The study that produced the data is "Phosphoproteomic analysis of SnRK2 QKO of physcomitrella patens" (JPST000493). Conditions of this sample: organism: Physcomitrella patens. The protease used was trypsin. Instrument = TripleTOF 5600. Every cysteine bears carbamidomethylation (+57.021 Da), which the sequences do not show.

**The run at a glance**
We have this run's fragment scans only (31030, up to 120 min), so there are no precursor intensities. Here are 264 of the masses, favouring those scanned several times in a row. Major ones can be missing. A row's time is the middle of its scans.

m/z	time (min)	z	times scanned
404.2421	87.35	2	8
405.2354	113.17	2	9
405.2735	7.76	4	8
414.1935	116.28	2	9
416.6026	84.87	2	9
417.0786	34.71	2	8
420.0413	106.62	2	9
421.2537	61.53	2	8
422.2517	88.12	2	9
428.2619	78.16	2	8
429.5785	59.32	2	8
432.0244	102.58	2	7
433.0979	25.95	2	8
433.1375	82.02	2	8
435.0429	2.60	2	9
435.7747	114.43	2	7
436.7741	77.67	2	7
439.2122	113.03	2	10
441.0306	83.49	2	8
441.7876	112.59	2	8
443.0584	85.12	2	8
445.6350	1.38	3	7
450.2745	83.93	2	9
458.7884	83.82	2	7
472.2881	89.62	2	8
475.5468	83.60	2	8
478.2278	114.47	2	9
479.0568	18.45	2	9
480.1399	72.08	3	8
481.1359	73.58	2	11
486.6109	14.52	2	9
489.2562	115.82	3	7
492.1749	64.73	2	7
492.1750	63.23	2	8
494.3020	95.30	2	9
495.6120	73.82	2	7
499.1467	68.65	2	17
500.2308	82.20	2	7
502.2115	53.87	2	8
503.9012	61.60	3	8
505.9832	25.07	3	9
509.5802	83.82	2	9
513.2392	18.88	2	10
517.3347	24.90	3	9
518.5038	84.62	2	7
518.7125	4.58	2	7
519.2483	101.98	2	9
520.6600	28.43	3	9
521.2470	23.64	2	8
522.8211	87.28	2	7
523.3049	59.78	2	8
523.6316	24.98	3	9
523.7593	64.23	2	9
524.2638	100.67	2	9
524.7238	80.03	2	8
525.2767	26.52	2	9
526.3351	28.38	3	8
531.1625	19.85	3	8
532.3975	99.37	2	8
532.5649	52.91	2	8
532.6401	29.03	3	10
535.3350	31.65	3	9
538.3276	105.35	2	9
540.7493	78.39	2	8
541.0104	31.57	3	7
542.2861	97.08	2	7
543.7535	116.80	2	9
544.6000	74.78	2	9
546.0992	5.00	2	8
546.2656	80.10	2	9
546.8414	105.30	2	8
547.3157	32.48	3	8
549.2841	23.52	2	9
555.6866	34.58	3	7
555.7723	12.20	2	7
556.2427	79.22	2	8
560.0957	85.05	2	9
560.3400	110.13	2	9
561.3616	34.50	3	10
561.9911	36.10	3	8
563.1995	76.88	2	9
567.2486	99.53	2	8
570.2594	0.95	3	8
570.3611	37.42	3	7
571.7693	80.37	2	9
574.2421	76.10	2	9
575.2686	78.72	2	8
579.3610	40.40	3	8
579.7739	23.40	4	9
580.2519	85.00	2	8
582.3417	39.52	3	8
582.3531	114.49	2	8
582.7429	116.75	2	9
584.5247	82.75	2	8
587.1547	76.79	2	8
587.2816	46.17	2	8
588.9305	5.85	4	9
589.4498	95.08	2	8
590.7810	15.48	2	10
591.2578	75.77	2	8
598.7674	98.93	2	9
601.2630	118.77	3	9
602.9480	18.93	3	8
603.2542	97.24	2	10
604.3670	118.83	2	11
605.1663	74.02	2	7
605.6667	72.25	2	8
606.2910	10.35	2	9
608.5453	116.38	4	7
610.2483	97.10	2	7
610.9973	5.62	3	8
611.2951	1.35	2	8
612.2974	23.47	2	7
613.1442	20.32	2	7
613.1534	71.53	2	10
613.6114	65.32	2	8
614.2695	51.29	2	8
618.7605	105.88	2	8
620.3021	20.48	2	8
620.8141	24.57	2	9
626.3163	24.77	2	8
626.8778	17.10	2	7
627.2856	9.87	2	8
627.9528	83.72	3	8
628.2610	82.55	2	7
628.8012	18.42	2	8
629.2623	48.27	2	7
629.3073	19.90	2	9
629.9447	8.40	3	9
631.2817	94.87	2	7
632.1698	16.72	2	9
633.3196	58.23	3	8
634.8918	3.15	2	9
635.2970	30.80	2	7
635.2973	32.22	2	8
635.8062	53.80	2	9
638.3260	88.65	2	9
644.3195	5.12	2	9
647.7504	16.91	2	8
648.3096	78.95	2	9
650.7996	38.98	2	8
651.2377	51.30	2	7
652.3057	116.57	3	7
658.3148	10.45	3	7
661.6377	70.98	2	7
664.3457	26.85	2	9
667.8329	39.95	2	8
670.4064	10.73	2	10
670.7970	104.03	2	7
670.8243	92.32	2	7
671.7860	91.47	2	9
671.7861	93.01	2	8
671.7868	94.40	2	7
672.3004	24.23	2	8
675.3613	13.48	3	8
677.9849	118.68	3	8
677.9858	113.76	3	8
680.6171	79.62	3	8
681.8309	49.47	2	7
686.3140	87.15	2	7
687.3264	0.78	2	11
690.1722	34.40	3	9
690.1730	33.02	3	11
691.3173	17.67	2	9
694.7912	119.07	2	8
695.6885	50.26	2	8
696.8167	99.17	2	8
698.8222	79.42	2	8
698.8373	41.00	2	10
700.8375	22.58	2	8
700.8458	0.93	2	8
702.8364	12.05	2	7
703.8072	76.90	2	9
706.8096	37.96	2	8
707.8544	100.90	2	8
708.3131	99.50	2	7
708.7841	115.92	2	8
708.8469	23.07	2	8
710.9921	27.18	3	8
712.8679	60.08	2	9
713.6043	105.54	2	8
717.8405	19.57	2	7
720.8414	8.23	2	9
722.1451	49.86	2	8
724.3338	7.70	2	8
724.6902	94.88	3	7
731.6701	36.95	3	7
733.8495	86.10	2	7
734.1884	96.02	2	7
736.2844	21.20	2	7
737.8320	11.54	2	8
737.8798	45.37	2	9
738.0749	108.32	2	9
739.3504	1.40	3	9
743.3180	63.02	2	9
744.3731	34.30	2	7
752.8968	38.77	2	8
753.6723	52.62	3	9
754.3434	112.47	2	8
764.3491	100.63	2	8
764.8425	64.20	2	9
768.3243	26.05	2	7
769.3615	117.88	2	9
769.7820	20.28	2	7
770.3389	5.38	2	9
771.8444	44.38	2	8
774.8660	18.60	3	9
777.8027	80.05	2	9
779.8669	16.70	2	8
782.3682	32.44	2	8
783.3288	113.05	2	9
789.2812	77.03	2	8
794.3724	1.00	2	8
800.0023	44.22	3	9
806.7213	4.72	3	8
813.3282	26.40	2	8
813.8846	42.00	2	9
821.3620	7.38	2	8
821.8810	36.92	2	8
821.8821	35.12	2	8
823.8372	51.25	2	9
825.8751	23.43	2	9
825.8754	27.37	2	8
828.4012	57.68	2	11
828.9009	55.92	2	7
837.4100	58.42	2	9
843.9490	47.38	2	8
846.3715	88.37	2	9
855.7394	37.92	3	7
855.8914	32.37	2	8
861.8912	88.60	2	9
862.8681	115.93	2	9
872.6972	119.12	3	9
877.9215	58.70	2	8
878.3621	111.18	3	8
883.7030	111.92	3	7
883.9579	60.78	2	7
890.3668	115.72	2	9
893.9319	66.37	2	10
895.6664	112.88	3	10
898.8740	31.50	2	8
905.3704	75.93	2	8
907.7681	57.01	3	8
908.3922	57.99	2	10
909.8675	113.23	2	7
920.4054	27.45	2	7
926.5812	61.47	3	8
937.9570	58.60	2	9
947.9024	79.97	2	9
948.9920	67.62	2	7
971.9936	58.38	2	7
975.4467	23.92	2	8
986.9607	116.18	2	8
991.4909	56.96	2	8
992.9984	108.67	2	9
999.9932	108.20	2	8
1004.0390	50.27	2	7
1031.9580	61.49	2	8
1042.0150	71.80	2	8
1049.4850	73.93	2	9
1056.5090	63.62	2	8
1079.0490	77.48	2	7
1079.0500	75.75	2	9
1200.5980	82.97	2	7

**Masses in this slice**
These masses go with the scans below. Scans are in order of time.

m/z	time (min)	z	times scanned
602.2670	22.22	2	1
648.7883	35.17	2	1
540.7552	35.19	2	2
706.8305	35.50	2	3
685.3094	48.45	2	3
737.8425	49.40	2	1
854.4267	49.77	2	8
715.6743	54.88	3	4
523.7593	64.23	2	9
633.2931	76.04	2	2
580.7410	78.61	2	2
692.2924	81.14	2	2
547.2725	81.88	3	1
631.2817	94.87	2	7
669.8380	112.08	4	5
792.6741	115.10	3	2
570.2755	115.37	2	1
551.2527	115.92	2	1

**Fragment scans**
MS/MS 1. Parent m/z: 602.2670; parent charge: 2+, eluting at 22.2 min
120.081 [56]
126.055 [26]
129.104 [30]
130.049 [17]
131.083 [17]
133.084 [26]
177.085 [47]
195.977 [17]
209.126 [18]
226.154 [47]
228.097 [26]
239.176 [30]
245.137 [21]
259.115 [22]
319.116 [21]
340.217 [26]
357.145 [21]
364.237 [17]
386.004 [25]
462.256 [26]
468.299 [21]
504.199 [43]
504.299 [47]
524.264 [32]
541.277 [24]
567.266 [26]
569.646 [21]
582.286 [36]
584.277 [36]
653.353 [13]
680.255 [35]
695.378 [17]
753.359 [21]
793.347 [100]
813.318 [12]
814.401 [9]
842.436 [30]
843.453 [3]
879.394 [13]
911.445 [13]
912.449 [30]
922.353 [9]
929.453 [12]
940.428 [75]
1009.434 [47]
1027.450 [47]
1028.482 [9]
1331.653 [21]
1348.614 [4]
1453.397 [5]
Suggested sequence: KPS(+79.97)TGELFSSA
How sure: likely
Competing matches: KPST(+79.97)GELFSSA [unlikely]
Peak assignments (first sequence): 120.081 = Imm-F, 177.085 = y2, 209.126 = b2-NH3, 226.154 = b2, 524.264 = y5, 582.286 = b6-H3PO4, 680.255 = b6, 695.378 = b7-H3PO4, 793.347 = b7, 842.436 = b8-H3PO4, 940.428 = b8, 1009.434 = b9-H2O, 1027.450 = b9

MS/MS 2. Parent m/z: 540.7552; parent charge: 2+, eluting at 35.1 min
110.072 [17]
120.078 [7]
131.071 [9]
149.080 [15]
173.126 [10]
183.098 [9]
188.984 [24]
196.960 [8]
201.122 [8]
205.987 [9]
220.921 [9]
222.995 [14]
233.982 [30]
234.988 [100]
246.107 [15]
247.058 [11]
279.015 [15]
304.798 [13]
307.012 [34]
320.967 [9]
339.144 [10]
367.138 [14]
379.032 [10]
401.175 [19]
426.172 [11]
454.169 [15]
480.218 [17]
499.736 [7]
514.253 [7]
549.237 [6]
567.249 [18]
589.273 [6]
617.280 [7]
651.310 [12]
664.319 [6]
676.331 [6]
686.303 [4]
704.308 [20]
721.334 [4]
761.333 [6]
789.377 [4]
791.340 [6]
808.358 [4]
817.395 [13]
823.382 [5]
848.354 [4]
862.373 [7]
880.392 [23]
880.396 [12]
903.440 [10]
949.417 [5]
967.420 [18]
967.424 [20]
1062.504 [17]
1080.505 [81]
Suggested sequence: LSGGDHIHSGT
How sure: confident
Peak assignments: 110.072 = Imm-H, 173.126 = a2, 201.122 = b2, 246.107 = y3-H2O, 401.175 = y4, 514.253 = y5, 549.237 = b6-H2O, 567.249 = b6, 651.310 = y6, 817.395 = b8, 823.382 = y8, 862.373 = y9-H2O, 880.392 = y9, 949.417 = y10-H2O, 967.424 = y10, 1080.505 = precursor

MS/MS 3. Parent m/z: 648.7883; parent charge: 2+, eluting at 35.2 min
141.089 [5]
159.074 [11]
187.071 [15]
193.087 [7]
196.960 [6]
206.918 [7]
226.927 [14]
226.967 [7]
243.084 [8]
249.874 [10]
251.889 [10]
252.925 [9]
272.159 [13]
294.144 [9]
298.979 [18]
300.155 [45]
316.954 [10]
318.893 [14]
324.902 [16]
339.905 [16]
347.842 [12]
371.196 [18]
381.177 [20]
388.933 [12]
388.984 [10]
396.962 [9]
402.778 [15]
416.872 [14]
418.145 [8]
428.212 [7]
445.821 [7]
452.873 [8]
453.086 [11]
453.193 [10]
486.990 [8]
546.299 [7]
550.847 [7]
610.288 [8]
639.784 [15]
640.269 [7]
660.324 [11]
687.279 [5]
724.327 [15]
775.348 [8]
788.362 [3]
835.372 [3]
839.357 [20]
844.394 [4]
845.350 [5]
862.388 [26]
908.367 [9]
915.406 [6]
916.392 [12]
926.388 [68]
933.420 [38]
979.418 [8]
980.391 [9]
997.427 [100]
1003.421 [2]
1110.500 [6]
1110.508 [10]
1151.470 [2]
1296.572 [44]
Suggested sequence: DAIASDNTQSM(+15.99)K
How sure: confident
Peak assignments: 159.074 = a2, 187.071 = b2, 272.159 = a3, 294.144 = y2, 300.155 = b3, 371.196 = b4, 381.177 = y3, 610.288 = y5, 639.784 = precursor-H2O++, 640.269 = precursor-NH3++, 724.327 = y6, 839.357 = y7, 862.388 = y8-CH4SO, 908.367 = y8-H2O, 916.392 = b9, 926.388 = y8, 933.420 = y9-CH4SO, 979.418 = y9-H2O, 980.391 = y9-NH3, 997.427 = y9, 1003.421 = b10, 1110.508 = y10, 1296.572 = precursor

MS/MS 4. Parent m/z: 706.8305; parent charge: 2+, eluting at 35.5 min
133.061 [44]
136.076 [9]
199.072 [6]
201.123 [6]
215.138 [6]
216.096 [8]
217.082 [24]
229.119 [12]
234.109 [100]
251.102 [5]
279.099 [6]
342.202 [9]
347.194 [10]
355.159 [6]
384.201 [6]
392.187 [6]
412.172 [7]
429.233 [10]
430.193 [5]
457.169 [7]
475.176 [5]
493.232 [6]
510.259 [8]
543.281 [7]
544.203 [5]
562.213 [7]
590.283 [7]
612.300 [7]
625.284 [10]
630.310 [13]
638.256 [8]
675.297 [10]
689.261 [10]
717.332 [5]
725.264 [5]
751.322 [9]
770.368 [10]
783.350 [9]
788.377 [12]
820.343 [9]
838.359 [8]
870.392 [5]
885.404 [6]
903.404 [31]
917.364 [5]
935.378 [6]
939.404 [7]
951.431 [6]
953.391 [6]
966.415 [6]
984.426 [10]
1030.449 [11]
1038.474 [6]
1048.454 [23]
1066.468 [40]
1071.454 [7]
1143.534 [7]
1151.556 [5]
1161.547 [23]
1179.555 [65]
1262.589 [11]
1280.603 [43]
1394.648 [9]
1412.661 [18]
Suggested sequence: LDLSGGSSADYITN
How sure: confident
Peak assignments: 133.061 = y1, 136.076 = Imm-Y, 201.123 = a2, 215.138 = internal-IT, 216.096 = y2-H2O, 217.082 = y2-NH3, 229.119 = b2, 234.109 = y2, 251.102 = internal-DY-CO, 279.099 = internal-DY, 342.202 = b3, 347.194 = y3, 429.233 = b4, 493.232 = y4-NH3, 510.259 = y4, 543.281 = b6, 612.300 = b7-H2O, 625.284 = y5, 630.310 = b7, 717.332 = b8, 770.368 = b9-H2O, 783.350 = y7, 788.377 = b9, 870.392 = y8, 885.404 = b10-H2O, 903.404 = b10, 966.415 = y10-H2O, 984.426 = y10, 1038.474 = a11, 1048.454 = b11-H2O, 1066.468 = b11, 1071.454 = y11, 1151.556 = a12, 1161.547 = b12-H2O, 1179.555 = b12, 1262.589 = b13-H2O, 1280.603 = b13, 1412.661 = precursor

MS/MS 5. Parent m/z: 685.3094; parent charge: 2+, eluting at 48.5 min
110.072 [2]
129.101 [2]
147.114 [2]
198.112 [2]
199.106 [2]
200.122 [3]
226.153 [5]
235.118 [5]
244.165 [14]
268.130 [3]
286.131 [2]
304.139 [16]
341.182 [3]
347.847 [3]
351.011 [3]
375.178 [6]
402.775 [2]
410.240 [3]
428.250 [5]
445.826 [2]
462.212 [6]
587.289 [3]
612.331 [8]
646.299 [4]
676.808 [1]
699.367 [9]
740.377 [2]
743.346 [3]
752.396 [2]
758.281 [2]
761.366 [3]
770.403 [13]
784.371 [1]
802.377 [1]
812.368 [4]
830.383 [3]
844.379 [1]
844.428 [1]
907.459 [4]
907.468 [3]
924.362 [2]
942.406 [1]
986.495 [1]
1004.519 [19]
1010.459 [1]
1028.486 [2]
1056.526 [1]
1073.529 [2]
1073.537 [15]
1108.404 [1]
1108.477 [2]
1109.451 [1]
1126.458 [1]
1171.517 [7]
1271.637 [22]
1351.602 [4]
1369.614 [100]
Suggested sequence: TPS(+79.97)PHASPSPSPK
How sure: confident
Peak assignments: 110.072 = Imm-H, 129.101 = y1-H2O, 147.114 = y1, 199.106 = b2, 226.153 = y2-H2O, 244.165 = y2, 268.130 = b3-H3PO4, 341.182 = y7-H2O++, 410.240 = y4-H2O, 428.250 = y4, 612.331 = y6, 676.808 = precursor-NH3++, 699.367 = y7, 752.396 = y8-H2O, 758.281 = b7, 770.403 = y8, 844.379 = b9-H3PO4, 907.459 = y9, 924.362 = b9-H2O, 986.495 = y10-H2O, 1004.519 = y10, 1028.486 = b11-H3PO4, 1073.537 = y11-H3PO4, 1126.458 = b11, 1171.517 = y11, 1369.614 = precursor

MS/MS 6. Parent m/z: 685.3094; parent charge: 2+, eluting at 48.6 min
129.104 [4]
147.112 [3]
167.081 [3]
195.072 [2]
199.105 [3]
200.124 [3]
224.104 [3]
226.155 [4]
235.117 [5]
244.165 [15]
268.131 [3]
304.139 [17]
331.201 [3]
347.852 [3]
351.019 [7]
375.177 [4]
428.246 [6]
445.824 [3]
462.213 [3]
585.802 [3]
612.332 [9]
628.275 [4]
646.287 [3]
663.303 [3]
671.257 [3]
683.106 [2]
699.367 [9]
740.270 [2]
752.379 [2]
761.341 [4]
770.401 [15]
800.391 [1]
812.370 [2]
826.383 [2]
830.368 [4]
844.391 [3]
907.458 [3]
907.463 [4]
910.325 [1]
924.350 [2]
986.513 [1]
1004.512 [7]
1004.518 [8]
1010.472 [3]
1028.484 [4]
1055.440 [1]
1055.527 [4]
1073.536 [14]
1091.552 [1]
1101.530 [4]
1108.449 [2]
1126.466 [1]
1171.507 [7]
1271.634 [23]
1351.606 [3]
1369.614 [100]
The same precursor as scan 5 and at about the same time. The peaks in common include that scan's y2, y4, y6, y7, y8, y9, y10 and y11.
Suggested sequence: TPS(+79.97)PHASPSPSPK
How sure: confident
Peak assignments: 147.112 = y1, 199.105 = b2, 226.155 = y2-H2O, 244.165 = y2, 268.131 = b3-H3PO4, 331.201 = y3, 428.246 = y4, 585.802 = y12-H3PO4++, 612.332 = y6, 671.257 = b6, 699.367 = y7, 740.270 = b7-H2O, 752.379 = y8-H2O, 770.401 = y8, 844.391 = b9-H3PO4, 907.463 = y9, 924.350 = b9-H2O, 986.513 = y10-H2O, 1004.518 = y10, 1028.484 = b11-H3PO4, 1073.536 = y11-H3PO4, 1108.449 = b11-H2O, 1126.466 = b11, 1171.507 = y11, 1369.614 = precursor

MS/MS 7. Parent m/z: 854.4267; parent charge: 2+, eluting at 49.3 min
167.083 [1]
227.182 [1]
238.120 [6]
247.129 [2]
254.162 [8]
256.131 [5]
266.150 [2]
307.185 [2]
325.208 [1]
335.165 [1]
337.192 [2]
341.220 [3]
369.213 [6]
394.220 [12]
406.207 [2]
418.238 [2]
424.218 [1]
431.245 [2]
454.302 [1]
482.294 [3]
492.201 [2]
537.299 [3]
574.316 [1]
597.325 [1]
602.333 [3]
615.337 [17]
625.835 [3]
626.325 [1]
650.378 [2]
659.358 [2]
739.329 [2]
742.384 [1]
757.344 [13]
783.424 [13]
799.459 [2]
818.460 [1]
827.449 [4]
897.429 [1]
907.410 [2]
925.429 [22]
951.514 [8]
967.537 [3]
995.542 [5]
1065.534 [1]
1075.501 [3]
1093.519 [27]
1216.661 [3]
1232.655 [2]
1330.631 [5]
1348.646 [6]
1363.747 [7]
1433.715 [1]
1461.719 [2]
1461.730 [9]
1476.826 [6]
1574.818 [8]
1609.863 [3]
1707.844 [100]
Suggested sequence: RPAS(+79.97)PPAPAPAPSALLD
How sure: confident
Peak assignments: 238.120 = internal-APS-H2O, 247.129 = y2, 254.162 = b2, 256.131 = internal-APS, 266.150 = internal-PPA, 307.185 = b3-H2O, 369.213 = internal-PSAL, 394.220 = b4-H3PO4, 424.218 = internal-PAPSA, 431.245 = y4, 492.201 = b4, 597.325 = y6-H2O, 615.337 = y6, 625.835 = b14-H3PO4++, 659.358 = b7-H3PO4, 739.329 = b7-H2O, 757.344 = b7, 783.424 = y8, 827.449 = b9-H3PO4, 907.410 = b9-H2O, 925.429 = b9, 951.514 = y10, 995.542 = b11-H3PO4, 1065.534 = a11, 1075.501 = b11-H2O, 1093.519 = b11, 1216.661 = y13, 1330.631 = b14-H2O, 1348.646 = b14, 1363.747 = b15-H3PO4, 1461.730 = b15, 1476.826 = b16-H3PO4, 1574.818 = b16, 1707.844 = precursor

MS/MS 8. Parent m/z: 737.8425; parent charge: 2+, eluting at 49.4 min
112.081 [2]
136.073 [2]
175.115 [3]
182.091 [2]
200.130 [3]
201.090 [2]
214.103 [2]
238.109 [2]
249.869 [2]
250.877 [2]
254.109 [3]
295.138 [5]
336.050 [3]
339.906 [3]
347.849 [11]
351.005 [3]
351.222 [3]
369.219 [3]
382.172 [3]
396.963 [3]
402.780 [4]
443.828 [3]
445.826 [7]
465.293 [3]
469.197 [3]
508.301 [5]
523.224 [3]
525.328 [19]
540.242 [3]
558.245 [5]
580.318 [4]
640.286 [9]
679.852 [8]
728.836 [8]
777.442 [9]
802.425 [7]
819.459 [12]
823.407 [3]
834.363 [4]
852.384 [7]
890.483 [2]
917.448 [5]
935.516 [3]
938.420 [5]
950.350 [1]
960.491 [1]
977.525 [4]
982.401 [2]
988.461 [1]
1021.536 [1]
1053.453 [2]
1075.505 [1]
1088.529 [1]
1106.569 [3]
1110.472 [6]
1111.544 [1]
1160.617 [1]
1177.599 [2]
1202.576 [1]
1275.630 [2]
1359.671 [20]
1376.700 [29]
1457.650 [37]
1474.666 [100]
Suggested sequence: QAAESAPAGS(+79.97)PPRR
How sure: confident
Peak assignments: 175.115 = y1, 182.091 = b2-H2O, 254.109 = b3-NH3, 382.172 = b4-H2O, 469.197 = b5-H2O, 508.301 = y4-NH3, 525.328 = y4, 540.242 = b6-H2O, 558.245 = b6, 728.836 = precursor-H2O++, 819.459 = y8-H3PO4, 852.384 = b10-H3PO4, 890.483 = y9-H3PO4, 917.448 = y8, 950.350 = b10, 977.525 = y10-H3PO4, 988.461 = y9, 1075.505 = y10, 1106.569 = y11-H3PO4, 1177.599 = y12-H3PO4, 1202.576 = b13-H3PO4, 1474.666 = precursor

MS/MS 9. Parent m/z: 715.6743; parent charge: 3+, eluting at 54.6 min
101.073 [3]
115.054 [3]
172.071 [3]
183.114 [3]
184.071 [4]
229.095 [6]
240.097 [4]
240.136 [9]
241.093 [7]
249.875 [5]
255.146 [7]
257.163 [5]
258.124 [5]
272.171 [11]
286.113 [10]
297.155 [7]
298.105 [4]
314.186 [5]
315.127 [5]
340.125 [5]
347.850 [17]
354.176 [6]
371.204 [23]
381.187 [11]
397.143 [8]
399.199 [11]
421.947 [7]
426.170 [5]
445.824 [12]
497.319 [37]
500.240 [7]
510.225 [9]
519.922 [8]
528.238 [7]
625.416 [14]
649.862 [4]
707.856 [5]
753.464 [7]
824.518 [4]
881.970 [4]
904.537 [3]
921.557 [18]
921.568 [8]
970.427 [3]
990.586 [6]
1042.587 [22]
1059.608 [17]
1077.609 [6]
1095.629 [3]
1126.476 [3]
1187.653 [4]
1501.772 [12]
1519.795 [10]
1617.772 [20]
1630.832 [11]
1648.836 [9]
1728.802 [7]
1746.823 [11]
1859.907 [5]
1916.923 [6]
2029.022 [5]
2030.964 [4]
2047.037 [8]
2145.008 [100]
Suggested sequence: GGGGGLEGEQQSS(+79.97)PAQKPKPR
How sure: probable
Competing matches: GGGGGLEGEQQS(+79.97)SPAQKPKPR [unlikely]
Peak assignments (first sequence): 101.073 = Imm-Q, 172.071 = b3, 229.095 = b4, 255.146 = y2-NH3, 272.171 = y2, 286.113 = b5, 297.155 = internal-PAQ, 315.127 = internal-GEQ, 371.204 = a6, 381.187 = b6-H2O, 399.199 = b6, 497.319 = y4, 510.225 = b7-H2O, 528.238 = b7, 625.416 = y5, 707.856 = y12-NH3++, 753.464 = y6, 824.518 = y7, 904.537 = y8-NH3, 921.568 = y8, 970.427 = b11, 990.586 = y9-H3PO4, 1077.609 = y10-H3PO4, 1126.476 = b13-H3PO4, 1519.795 = y14-H3PO4, 1617.772 = y14, 1648.836 = y15-H3PO4, 1728.802 = y15-H2O, 1746.823 = y15, 1859.907 = y16, 1916.923 = y17, 2030.964 = y19, 2145.008 = precursor

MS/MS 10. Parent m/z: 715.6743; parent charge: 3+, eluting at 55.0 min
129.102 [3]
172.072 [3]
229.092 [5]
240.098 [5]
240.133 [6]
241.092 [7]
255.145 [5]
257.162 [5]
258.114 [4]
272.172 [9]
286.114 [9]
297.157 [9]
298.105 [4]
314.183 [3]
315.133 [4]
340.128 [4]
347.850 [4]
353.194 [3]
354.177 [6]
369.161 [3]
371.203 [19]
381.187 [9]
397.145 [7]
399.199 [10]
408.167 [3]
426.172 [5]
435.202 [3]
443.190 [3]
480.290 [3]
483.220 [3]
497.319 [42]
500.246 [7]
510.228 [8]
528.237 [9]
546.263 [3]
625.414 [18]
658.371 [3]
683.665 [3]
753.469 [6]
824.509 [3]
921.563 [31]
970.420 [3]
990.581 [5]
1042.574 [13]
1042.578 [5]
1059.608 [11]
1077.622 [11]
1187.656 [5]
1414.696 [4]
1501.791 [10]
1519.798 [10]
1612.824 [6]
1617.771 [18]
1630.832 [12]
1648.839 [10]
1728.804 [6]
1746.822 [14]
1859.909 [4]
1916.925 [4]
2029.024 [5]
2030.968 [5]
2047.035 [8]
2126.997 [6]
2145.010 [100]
The same precursor as scan 9 and at about the same time. Recurring here: that scan's y6, y7, y8, y14, y15, y16, y17 and y19.
Suggested sequence: GGGGGLEGEQQSS(+79.97)PAQKPKPR
How sure: probable
Peak assignments: 172.072 = b3, 229.092 = b4, 255.145 = y2-NH3, 257.162 = internal-QK, 272.172 = y2, 286.114 = b5, 297.157 = internal-PAQ, 371.203 = a6, 381.187 = b6-H2O, 399.199 = b6, 443.190 = internal-GEQQ, 480.290 = y4-NH3, 497.319 = y4, 500.246 = a7, 510.228 = b7-H2O, 528.237 = b7, 625.414 = y5, 753.469 = y6, 824.509 = y7, 921.563 = y8, 970.420 = b11, 990.581 = y9-H3PO4, 1077.622 = y10-H3PO4, 1519.798 = y14-H3PO4, 1617.771 = y14, 1648.839 = y15-H3PO4, 1728.804 = y15-H2O, 1746.822 = y15, 1859.909 = y16, 1916.925 = y17, 2030.968 = y19, 2145.010 = precursor

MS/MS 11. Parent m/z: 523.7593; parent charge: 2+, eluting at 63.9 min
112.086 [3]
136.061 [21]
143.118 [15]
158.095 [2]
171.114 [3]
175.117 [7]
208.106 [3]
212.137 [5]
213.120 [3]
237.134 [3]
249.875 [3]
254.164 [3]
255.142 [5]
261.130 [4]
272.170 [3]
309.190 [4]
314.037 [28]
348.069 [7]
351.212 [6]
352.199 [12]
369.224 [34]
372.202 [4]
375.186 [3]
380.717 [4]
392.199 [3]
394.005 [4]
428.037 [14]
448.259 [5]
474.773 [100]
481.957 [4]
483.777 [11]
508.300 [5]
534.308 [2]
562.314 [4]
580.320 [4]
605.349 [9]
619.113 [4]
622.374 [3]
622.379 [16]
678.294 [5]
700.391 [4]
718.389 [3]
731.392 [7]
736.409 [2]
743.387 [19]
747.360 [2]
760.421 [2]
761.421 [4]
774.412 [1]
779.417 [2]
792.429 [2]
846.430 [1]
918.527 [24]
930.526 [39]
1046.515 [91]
Suggested sequence: GLSS(+79.97)PRPPR
How sure: likely
Competing matches: GLS(+79.97)SPRPPR [unlikely]
Peak assignments (first sequence): 112.086 = Imm-R-NH3, 143.118 = a2, 158.095 = y1-NH3, 171.114 = b2, 175.117 = y1, 255.142 = y2-NH3, 272.170 = y2, 351.212 = y3-H2O, 352.199 = y3-NH3, 369.224 = y3, 474.773 = precursor-H3PO4++, 508.300 = y4-NH3, 580.320 = b6-H3PO4, 605.349 = y5-NH3, 622.379 = y5, 678.294 = b6, 774.412 = b8-H3PO4, 1046.515 = precursor

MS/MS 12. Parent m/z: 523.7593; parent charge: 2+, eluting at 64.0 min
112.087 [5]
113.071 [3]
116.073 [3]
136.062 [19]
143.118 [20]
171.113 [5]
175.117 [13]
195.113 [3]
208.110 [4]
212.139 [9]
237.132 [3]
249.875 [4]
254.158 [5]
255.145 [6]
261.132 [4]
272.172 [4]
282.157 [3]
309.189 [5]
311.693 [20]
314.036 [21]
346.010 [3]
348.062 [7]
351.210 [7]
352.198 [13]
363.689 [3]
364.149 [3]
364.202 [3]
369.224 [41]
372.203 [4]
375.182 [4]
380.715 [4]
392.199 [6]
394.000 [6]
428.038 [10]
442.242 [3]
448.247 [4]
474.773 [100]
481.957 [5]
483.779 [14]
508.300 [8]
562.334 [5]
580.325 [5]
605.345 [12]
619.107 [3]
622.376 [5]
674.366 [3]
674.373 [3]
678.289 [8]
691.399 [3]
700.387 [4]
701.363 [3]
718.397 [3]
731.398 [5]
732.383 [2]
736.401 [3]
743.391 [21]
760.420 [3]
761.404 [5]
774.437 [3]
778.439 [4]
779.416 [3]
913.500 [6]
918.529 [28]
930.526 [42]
Suggested sequence: GLSS(+79.97)PRPPR
How sure: probable
Competing matches: GLS(+79.97)SPRPPR [unlikely]
Peak assignments (first sequence): 112.087 = Imm-R-NH3, 143.118 = a2, 171.113 = b2, 175.117 = y1, 195.113 = internal-PP, 255.145 = y2-NH3, 272.172 = y2, 311.693 = y5++, 352.198 = y3-NH3, 369.224 = y3, 474.773 = precursor-H3PO4++, 508.300 = y4-NH3, 580.325 = b6-H3PO4, 605.345 = y5-NH3, 622.376 = y5, 678.289 = b6, 691.399 = y6-H3PO4, 774.437 = b8-H3PO4, 778.439 = y7-H3PO4

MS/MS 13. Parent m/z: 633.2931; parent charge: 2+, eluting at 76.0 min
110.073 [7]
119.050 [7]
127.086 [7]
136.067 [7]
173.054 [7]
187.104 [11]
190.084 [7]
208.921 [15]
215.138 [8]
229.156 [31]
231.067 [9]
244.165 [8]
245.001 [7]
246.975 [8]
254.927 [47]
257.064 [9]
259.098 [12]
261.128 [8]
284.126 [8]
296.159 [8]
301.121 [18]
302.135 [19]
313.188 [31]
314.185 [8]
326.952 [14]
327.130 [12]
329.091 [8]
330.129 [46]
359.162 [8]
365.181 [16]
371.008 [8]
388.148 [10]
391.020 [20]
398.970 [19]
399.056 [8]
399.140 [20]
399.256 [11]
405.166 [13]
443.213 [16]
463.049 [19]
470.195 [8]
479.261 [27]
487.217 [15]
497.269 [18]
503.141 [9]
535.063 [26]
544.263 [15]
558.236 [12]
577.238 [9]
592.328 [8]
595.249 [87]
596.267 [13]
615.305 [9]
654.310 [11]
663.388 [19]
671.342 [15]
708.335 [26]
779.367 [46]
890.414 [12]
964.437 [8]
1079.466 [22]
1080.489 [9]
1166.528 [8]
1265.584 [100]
Suggested sequence: VSDGQALPSS(+79.97)PK
How sure: confident
Peak assignments: 244.165 = y2, 284.126 = b3-H2O, 302.135 = b3, 313.188 = y3-H3PO4, 359.162 = b4, 388.148 = internal-SDGQ, 470.195 = b5-NH3, 487.217 = b5, 497.269 = y5-H3PO4, 577.238 = y5-H2O, 595.249 = y5, 654.310 = b7-NH3, 671.342 = b7, 708.335 = y6, 779.367 = y7, 890.414 = y8-NH3, 964.437 = y9, 1079.466 = y10, 1166.528 = y11, 1265.584 = precursor

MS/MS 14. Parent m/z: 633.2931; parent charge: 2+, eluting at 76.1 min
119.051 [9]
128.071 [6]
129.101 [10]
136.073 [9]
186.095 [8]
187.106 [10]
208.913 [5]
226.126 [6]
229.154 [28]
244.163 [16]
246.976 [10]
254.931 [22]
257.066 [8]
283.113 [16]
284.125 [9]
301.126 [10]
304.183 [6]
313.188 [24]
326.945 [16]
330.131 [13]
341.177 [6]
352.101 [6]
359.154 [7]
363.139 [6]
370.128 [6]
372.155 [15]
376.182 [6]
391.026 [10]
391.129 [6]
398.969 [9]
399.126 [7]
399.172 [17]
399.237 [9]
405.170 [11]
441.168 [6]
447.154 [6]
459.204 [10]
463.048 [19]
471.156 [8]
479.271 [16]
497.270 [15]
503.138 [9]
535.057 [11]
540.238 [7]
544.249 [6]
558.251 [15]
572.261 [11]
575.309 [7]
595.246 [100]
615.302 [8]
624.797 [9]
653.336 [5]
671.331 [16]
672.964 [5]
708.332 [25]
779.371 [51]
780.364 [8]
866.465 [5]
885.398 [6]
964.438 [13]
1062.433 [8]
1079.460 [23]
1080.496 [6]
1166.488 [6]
Same precursor as scan 13 and at about the same time. The peaks in common include scan 13's b4, b7, y2, y5, y6, y7, y9 and y10.
Suggested sequence: VSDGQALPSS(+79.97)PK
How sure: probable
Peak assignments: 129.101 = y1-H2O, 187.106 = b2, 244.163 = y2, 284.125 = b3-H2O, 313.188 = y3-H3PO4, 359.154 = b4, 497.270 = y5-H3PO4, 540.238 = y10++, 558.251 = b6, 595.246 = y5, 653.336 = b7-H2O, 671.331 = b7, 708.332 = y6, 779.371 = y7, 866.465 = y9-H3PO4, 964.438 = y9, 1062.433 = y10-NH3, 1079.460 = y10, 1166.488 = y11

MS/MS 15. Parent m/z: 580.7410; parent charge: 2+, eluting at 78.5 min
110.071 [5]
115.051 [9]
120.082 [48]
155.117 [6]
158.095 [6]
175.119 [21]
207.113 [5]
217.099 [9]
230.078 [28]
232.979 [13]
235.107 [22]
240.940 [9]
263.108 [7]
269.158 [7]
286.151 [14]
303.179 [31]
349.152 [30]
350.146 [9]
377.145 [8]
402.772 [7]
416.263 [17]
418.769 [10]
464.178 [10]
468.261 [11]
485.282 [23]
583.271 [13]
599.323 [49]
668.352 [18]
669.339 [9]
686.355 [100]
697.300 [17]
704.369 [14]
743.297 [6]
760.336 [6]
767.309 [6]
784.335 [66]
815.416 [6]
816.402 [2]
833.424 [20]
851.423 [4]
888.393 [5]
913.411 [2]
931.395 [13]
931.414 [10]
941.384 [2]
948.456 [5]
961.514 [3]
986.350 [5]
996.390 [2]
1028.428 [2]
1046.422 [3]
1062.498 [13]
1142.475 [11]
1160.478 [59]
Suggested sequence: GGDFSNS(+79.97)IQR
How sure: confident
Peak assignments: 115.051 = b2, 120.082 = Imm-F, 158.095 = y1-NH3, 175.119 = y1, 207.113 = internal-FS-CO, 217.099 = internal-FS-H2O, 230.078 = b3, 235.107 = internal-FS, 286.151 = y2-NH3, 303.179 = y2, 349.152 = y5++, 377.145 = b4, 416.263 = y3, 464.178 = b5, 485.282 = y4-H3PO4, 583.271 = y4, 599.323 = y5-H3PO4, 686.355 = y6-H3PO4, 697.300 = y5, 760.336 = b8-H3PO4, 767.309 = y6-NH3, 784.335 = y6, 833.424 = y7-H3PO4, 888.393 = b9-H3PO4, 931.395 = y7, 948.456 = y8-H3PO4, 986.350 = b9, 1028.428 = y8-H2O, 1046.422 = y8, 1160.478 = precursor

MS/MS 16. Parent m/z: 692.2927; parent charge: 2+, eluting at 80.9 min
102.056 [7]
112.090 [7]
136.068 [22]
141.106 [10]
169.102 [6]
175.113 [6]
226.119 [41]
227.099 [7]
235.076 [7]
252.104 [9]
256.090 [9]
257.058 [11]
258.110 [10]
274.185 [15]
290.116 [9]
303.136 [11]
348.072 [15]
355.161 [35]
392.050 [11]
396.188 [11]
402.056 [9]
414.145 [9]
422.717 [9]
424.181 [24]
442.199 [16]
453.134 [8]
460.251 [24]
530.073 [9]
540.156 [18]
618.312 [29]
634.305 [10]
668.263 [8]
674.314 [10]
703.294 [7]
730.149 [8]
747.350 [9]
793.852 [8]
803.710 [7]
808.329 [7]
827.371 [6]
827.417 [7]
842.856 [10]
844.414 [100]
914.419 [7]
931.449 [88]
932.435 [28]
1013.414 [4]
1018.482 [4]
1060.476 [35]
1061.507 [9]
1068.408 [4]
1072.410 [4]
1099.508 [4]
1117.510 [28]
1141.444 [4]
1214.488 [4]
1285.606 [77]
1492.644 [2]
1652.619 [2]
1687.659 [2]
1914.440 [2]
Suggested sequence: S(+79.97)VGESPESAGEVR
How sure: confident
Peak assignments: 102.056 = Imm-E, 226.119 = b3-H3PO4, 227.099 = internal-PE, 274.185 = y2, 355.161 = b4-H3PO4, 422.717 = y8++, 442.199 = b5-H3PO4, 453.134 = b4, 460.251 = y4, 618.312 = y6, 747.350 = y7, 827.371 = y8-NH3, 844.414 = y8, 914.419 = y9-NH3, 931.449 = y9, 1060.476 = y10, 1099.508 = y11-H2O, 1117.510 = y11

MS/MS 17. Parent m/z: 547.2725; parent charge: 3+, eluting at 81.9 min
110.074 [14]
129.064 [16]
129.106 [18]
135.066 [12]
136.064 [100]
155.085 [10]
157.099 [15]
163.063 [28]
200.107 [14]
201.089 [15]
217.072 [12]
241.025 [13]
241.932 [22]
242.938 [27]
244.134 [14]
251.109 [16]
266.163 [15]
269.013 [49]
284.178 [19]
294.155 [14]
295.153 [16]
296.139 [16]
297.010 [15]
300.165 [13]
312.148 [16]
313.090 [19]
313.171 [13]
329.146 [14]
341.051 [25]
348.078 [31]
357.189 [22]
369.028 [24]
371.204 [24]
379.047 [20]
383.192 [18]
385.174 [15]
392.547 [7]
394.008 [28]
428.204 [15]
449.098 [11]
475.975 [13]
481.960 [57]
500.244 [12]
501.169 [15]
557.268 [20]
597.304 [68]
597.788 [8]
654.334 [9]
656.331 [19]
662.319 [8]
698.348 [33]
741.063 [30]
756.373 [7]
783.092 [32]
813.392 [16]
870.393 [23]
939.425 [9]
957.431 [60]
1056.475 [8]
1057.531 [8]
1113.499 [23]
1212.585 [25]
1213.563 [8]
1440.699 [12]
Suggested sequence: AGAEVVGVSGDTPESHK
How sure: probable
Peak assignments: 129.064 = b2, 266.163 = y2-H2O, 329.146 = b4, 371.204 = y3, 500.244 = y4, 557.268 = y11++, 597.304 = y5, 597.788 = y12-H2O++, 656.331 = y13++, 698.348 = y6, 756.373 = y15++, 870.393 = y8, 939.425 = y9-H2O, 957.431 = y9, 1212.585 = y12, 1440.699 = y14

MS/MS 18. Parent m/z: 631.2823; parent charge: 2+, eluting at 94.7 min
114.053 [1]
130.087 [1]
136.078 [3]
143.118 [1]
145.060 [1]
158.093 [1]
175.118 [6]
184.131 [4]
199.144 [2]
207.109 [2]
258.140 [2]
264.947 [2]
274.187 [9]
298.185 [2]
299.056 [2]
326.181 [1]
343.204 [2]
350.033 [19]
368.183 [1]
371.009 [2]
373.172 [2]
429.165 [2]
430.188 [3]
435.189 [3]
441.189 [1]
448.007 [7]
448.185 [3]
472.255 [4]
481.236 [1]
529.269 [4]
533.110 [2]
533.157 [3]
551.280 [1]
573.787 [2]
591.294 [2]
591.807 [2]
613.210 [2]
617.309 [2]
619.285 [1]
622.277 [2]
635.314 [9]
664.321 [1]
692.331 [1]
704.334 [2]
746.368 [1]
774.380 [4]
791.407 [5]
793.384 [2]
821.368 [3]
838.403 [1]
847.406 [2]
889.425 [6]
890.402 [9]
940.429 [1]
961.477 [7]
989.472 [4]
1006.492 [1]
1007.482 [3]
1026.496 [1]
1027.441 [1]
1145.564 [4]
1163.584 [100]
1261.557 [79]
Suggested sequence: SGLDRYES(+79.97)VR
How sure: confident
Peak assignments: 136.078 = Imm-Y, 145.060 = b2, 158.093 = y1-NH3, 175.118 = y1, 258.140 = b3, 274.187 = y2, 343.204 = y3-H3PO4, 373.172 = b4, 441.189 = y3, 472.255 = y4-H3PO4, 529.269 = b5, 622.277 = precursor-H2O++, 635.314 = y5-H3PO4, 692.331 = b6, 791.407 = y6-H3PO4, 793.384 = a7, 821.368 = b7, 890.402 = b8-H3PO4, 989.472 = b9-H3PO4, 1261.557 = precursor

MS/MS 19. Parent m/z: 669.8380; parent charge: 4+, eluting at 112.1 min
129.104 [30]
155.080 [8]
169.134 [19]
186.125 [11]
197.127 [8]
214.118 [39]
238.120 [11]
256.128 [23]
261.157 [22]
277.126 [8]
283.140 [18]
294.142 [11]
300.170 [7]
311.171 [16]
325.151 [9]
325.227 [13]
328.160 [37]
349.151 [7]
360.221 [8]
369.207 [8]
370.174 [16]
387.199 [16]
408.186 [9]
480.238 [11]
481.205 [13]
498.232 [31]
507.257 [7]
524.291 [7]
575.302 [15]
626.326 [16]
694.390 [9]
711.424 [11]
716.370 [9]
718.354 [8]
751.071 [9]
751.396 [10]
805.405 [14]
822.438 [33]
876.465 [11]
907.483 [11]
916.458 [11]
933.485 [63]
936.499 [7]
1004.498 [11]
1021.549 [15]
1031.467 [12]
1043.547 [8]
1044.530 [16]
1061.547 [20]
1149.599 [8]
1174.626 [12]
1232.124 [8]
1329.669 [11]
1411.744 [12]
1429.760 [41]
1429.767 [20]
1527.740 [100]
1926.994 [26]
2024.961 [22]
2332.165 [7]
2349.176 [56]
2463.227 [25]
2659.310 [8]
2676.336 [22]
Suggested sequence: GGVNPVKPGTNQPGTLQGGGT(+79.97)RYVGGK
How sure: confident
Peak assignments: 169.134 = internal-PV-CO, 186.125 = a3, 197.127 = internal-PV, 214.118 = b3, 238.120 = internal-PGT-H2O, 256.128 = internal-PGT, 261.157 = y3, 283.140 = internal-QPG, 311.171 = internal-VNP, 328.160 = b4, 360.221 = y4, 370.174 = internal-PGTN, 408.186 = b5-NH3, 498.232 = internal-PGTNQ, 507.257 = b6-NH3, 524.291 = b6, 575.302 = b12++, 718.354 = y21+++, 876.465 = y9-H3PO4, 907.483 = b10, 933.485 = y10-H3PO4, 1004.498 = b11-NH3, 1021.549 = b11, 1031.467 = y10, 1061.547 = y11-H3PO4, 1149.599 = b12, 1174.626 = y12-H3PO4, 1232.124 = y24++, 1429.760 = y15-H3PO4, 1527.740 = y15, 1926.994 = y20-H3PO4, 2024.961 = y20, 2332.165 = y23-NH3, 2349.176 = y23, 2463.227 = y24, 2676.336 = precursor

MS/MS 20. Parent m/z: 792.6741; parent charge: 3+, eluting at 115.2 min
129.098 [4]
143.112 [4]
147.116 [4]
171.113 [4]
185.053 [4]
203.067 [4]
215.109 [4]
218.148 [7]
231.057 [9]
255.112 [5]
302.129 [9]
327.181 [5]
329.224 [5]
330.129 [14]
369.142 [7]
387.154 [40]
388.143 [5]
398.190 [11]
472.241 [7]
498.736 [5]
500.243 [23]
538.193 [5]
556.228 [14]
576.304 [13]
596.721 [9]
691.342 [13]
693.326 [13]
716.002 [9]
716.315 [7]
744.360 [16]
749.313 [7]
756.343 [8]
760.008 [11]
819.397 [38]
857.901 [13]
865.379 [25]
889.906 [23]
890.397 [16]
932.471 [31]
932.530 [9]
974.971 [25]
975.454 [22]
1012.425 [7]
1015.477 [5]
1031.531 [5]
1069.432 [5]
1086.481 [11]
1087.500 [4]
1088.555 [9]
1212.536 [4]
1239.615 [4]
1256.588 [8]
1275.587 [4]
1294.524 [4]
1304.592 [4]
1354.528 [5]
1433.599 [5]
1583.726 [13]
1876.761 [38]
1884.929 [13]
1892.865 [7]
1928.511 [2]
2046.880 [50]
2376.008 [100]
Suggested sequence: DDVGISS(+79.97)GSGTRGELGDM(+15.99)AEQAK
How sure: unlikely
Competing matches: DDVGISSGS(+79.97)GTRGELGDM(+15.99)AEQAK [unlikely]; DDVGIS(+79.97)SGSGTRGELGDM(+15.99)AEQAK [unlikely]; DDVGISSGSGT(+79.97)RGELGDM(+15.99)AEQAK [unlikely]
Peak assignments (first sequence): 203.067 = a2, 218.148 = y2, 231.057 = b2, 302.129 = a3, 330.129 = b3, 369.142 = b4-H2O, 387.154 = b4, 472.241 = a5, 500.243 = b5, 693.326 = y6, 760.008 = precursor-H3PO4+++, 865.379 = y8, 889.906 = y18-H3PO4++, 974.971 = y20-H3PO4++, 1876.761 = y18, 2046.880 = y20, 2376.008 = precursor

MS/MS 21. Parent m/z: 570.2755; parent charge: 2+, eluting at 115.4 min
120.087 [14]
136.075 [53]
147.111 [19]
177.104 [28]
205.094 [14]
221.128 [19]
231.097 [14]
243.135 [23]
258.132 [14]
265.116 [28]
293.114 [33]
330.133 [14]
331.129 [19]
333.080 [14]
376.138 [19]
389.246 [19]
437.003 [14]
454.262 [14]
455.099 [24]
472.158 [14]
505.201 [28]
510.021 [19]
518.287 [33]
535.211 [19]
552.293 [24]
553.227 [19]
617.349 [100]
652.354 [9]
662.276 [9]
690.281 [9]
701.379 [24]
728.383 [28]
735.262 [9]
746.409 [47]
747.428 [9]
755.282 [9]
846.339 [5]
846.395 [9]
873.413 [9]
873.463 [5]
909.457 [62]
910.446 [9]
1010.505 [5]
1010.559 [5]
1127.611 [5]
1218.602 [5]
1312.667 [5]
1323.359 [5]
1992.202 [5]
Suggested sequence: ETYEVELEK
How sure: confident
Peak assignments: 136.075 = Imm-Y, 147.111 = y1, 231.097 = b2, 389.246 = y3, 505.201 = b4-H2O, 518.287 = y4, 617.349 = y5, 728.383 = y6-H2O, 846.395 = b7-H2O, 909.457 = y7, 1010.505 = y8

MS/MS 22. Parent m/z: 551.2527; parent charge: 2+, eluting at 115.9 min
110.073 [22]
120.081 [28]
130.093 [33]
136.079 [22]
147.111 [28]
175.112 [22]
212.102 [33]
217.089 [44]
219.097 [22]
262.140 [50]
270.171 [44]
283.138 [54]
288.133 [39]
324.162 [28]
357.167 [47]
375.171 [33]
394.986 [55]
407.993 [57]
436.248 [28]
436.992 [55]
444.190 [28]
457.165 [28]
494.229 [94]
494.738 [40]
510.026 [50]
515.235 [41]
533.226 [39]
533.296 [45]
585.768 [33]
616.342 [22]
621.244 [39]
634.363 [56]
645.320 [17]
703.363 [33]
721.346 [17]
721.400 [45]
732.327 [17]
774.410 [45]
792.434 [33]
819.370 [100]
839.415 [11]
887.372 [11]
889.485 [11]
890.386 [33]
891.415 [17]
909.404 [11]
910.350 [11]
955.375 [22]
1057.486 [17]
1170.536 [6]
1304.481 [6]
Suggested sequence: GGPASSS(+79.97)FAIK
How sure: possible
Competing matches: GGPASS(+79.97)SFAIK [possible]
Peak assignments (first sequence): 120.081 = Imm-F, 147.111 = y1, 212.102 = b3, 283.138 = b4, 494.229 = y9++, 634.363 = y6-H3PO4, 721.400 = y7-H3PO4, 732.327 = y6, 792.434 = y8-H3PO4, 819.370 = y7, 889.485 = y9-H3PO4, 890.386 = y8, 955.375 = b10

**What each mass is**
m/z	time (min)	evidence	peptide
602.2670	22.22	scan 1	KPS(+79.97)TGELFSSA (site uncertain)
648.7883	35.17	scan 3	DAIASDNTQSM(+15.99)K
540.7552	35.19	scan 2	LSGGDHIHSGT
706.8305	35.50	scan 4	LDLSGGSSADYITN
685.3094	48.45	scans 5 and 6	TPS(+79.97)PHASPSPSPK
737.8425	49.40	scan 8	QAAESAPAGS(+79.97)PPRR
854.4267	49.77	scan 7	RPAS(+79.97)PPAPAPAPSALLD
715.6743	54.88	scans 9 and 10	GGGGGLEGEQQSS(+79.97)PAQKPKPR
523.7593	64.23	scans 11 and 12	GLSS(+79.97)PRPPR (site uncertain)
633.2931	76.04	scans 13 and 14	VSDGQALPSS(+79.97)PK
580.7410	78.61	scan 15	GGDFSNS(+79.97)IQR
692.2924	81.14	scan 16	S(+79.97)VGESPESAGEVR
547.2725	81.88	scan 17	AGAEVVGVSGDTPESHK
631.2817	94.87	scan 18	SGLDRYES(+79.97)VR
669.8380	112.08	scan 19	GGVNPVKPGTNQPGTLQGGGT(+79.97)RYVGGK
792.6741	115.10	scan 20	DDVGISS(+79.97)GSGTRGELGDM(+15.99)AEQAK (site uncertain)
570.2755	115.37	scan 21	ETYEVELEK
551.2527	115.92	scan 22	GGPASSS(+79.97)FAIK (site uncertain)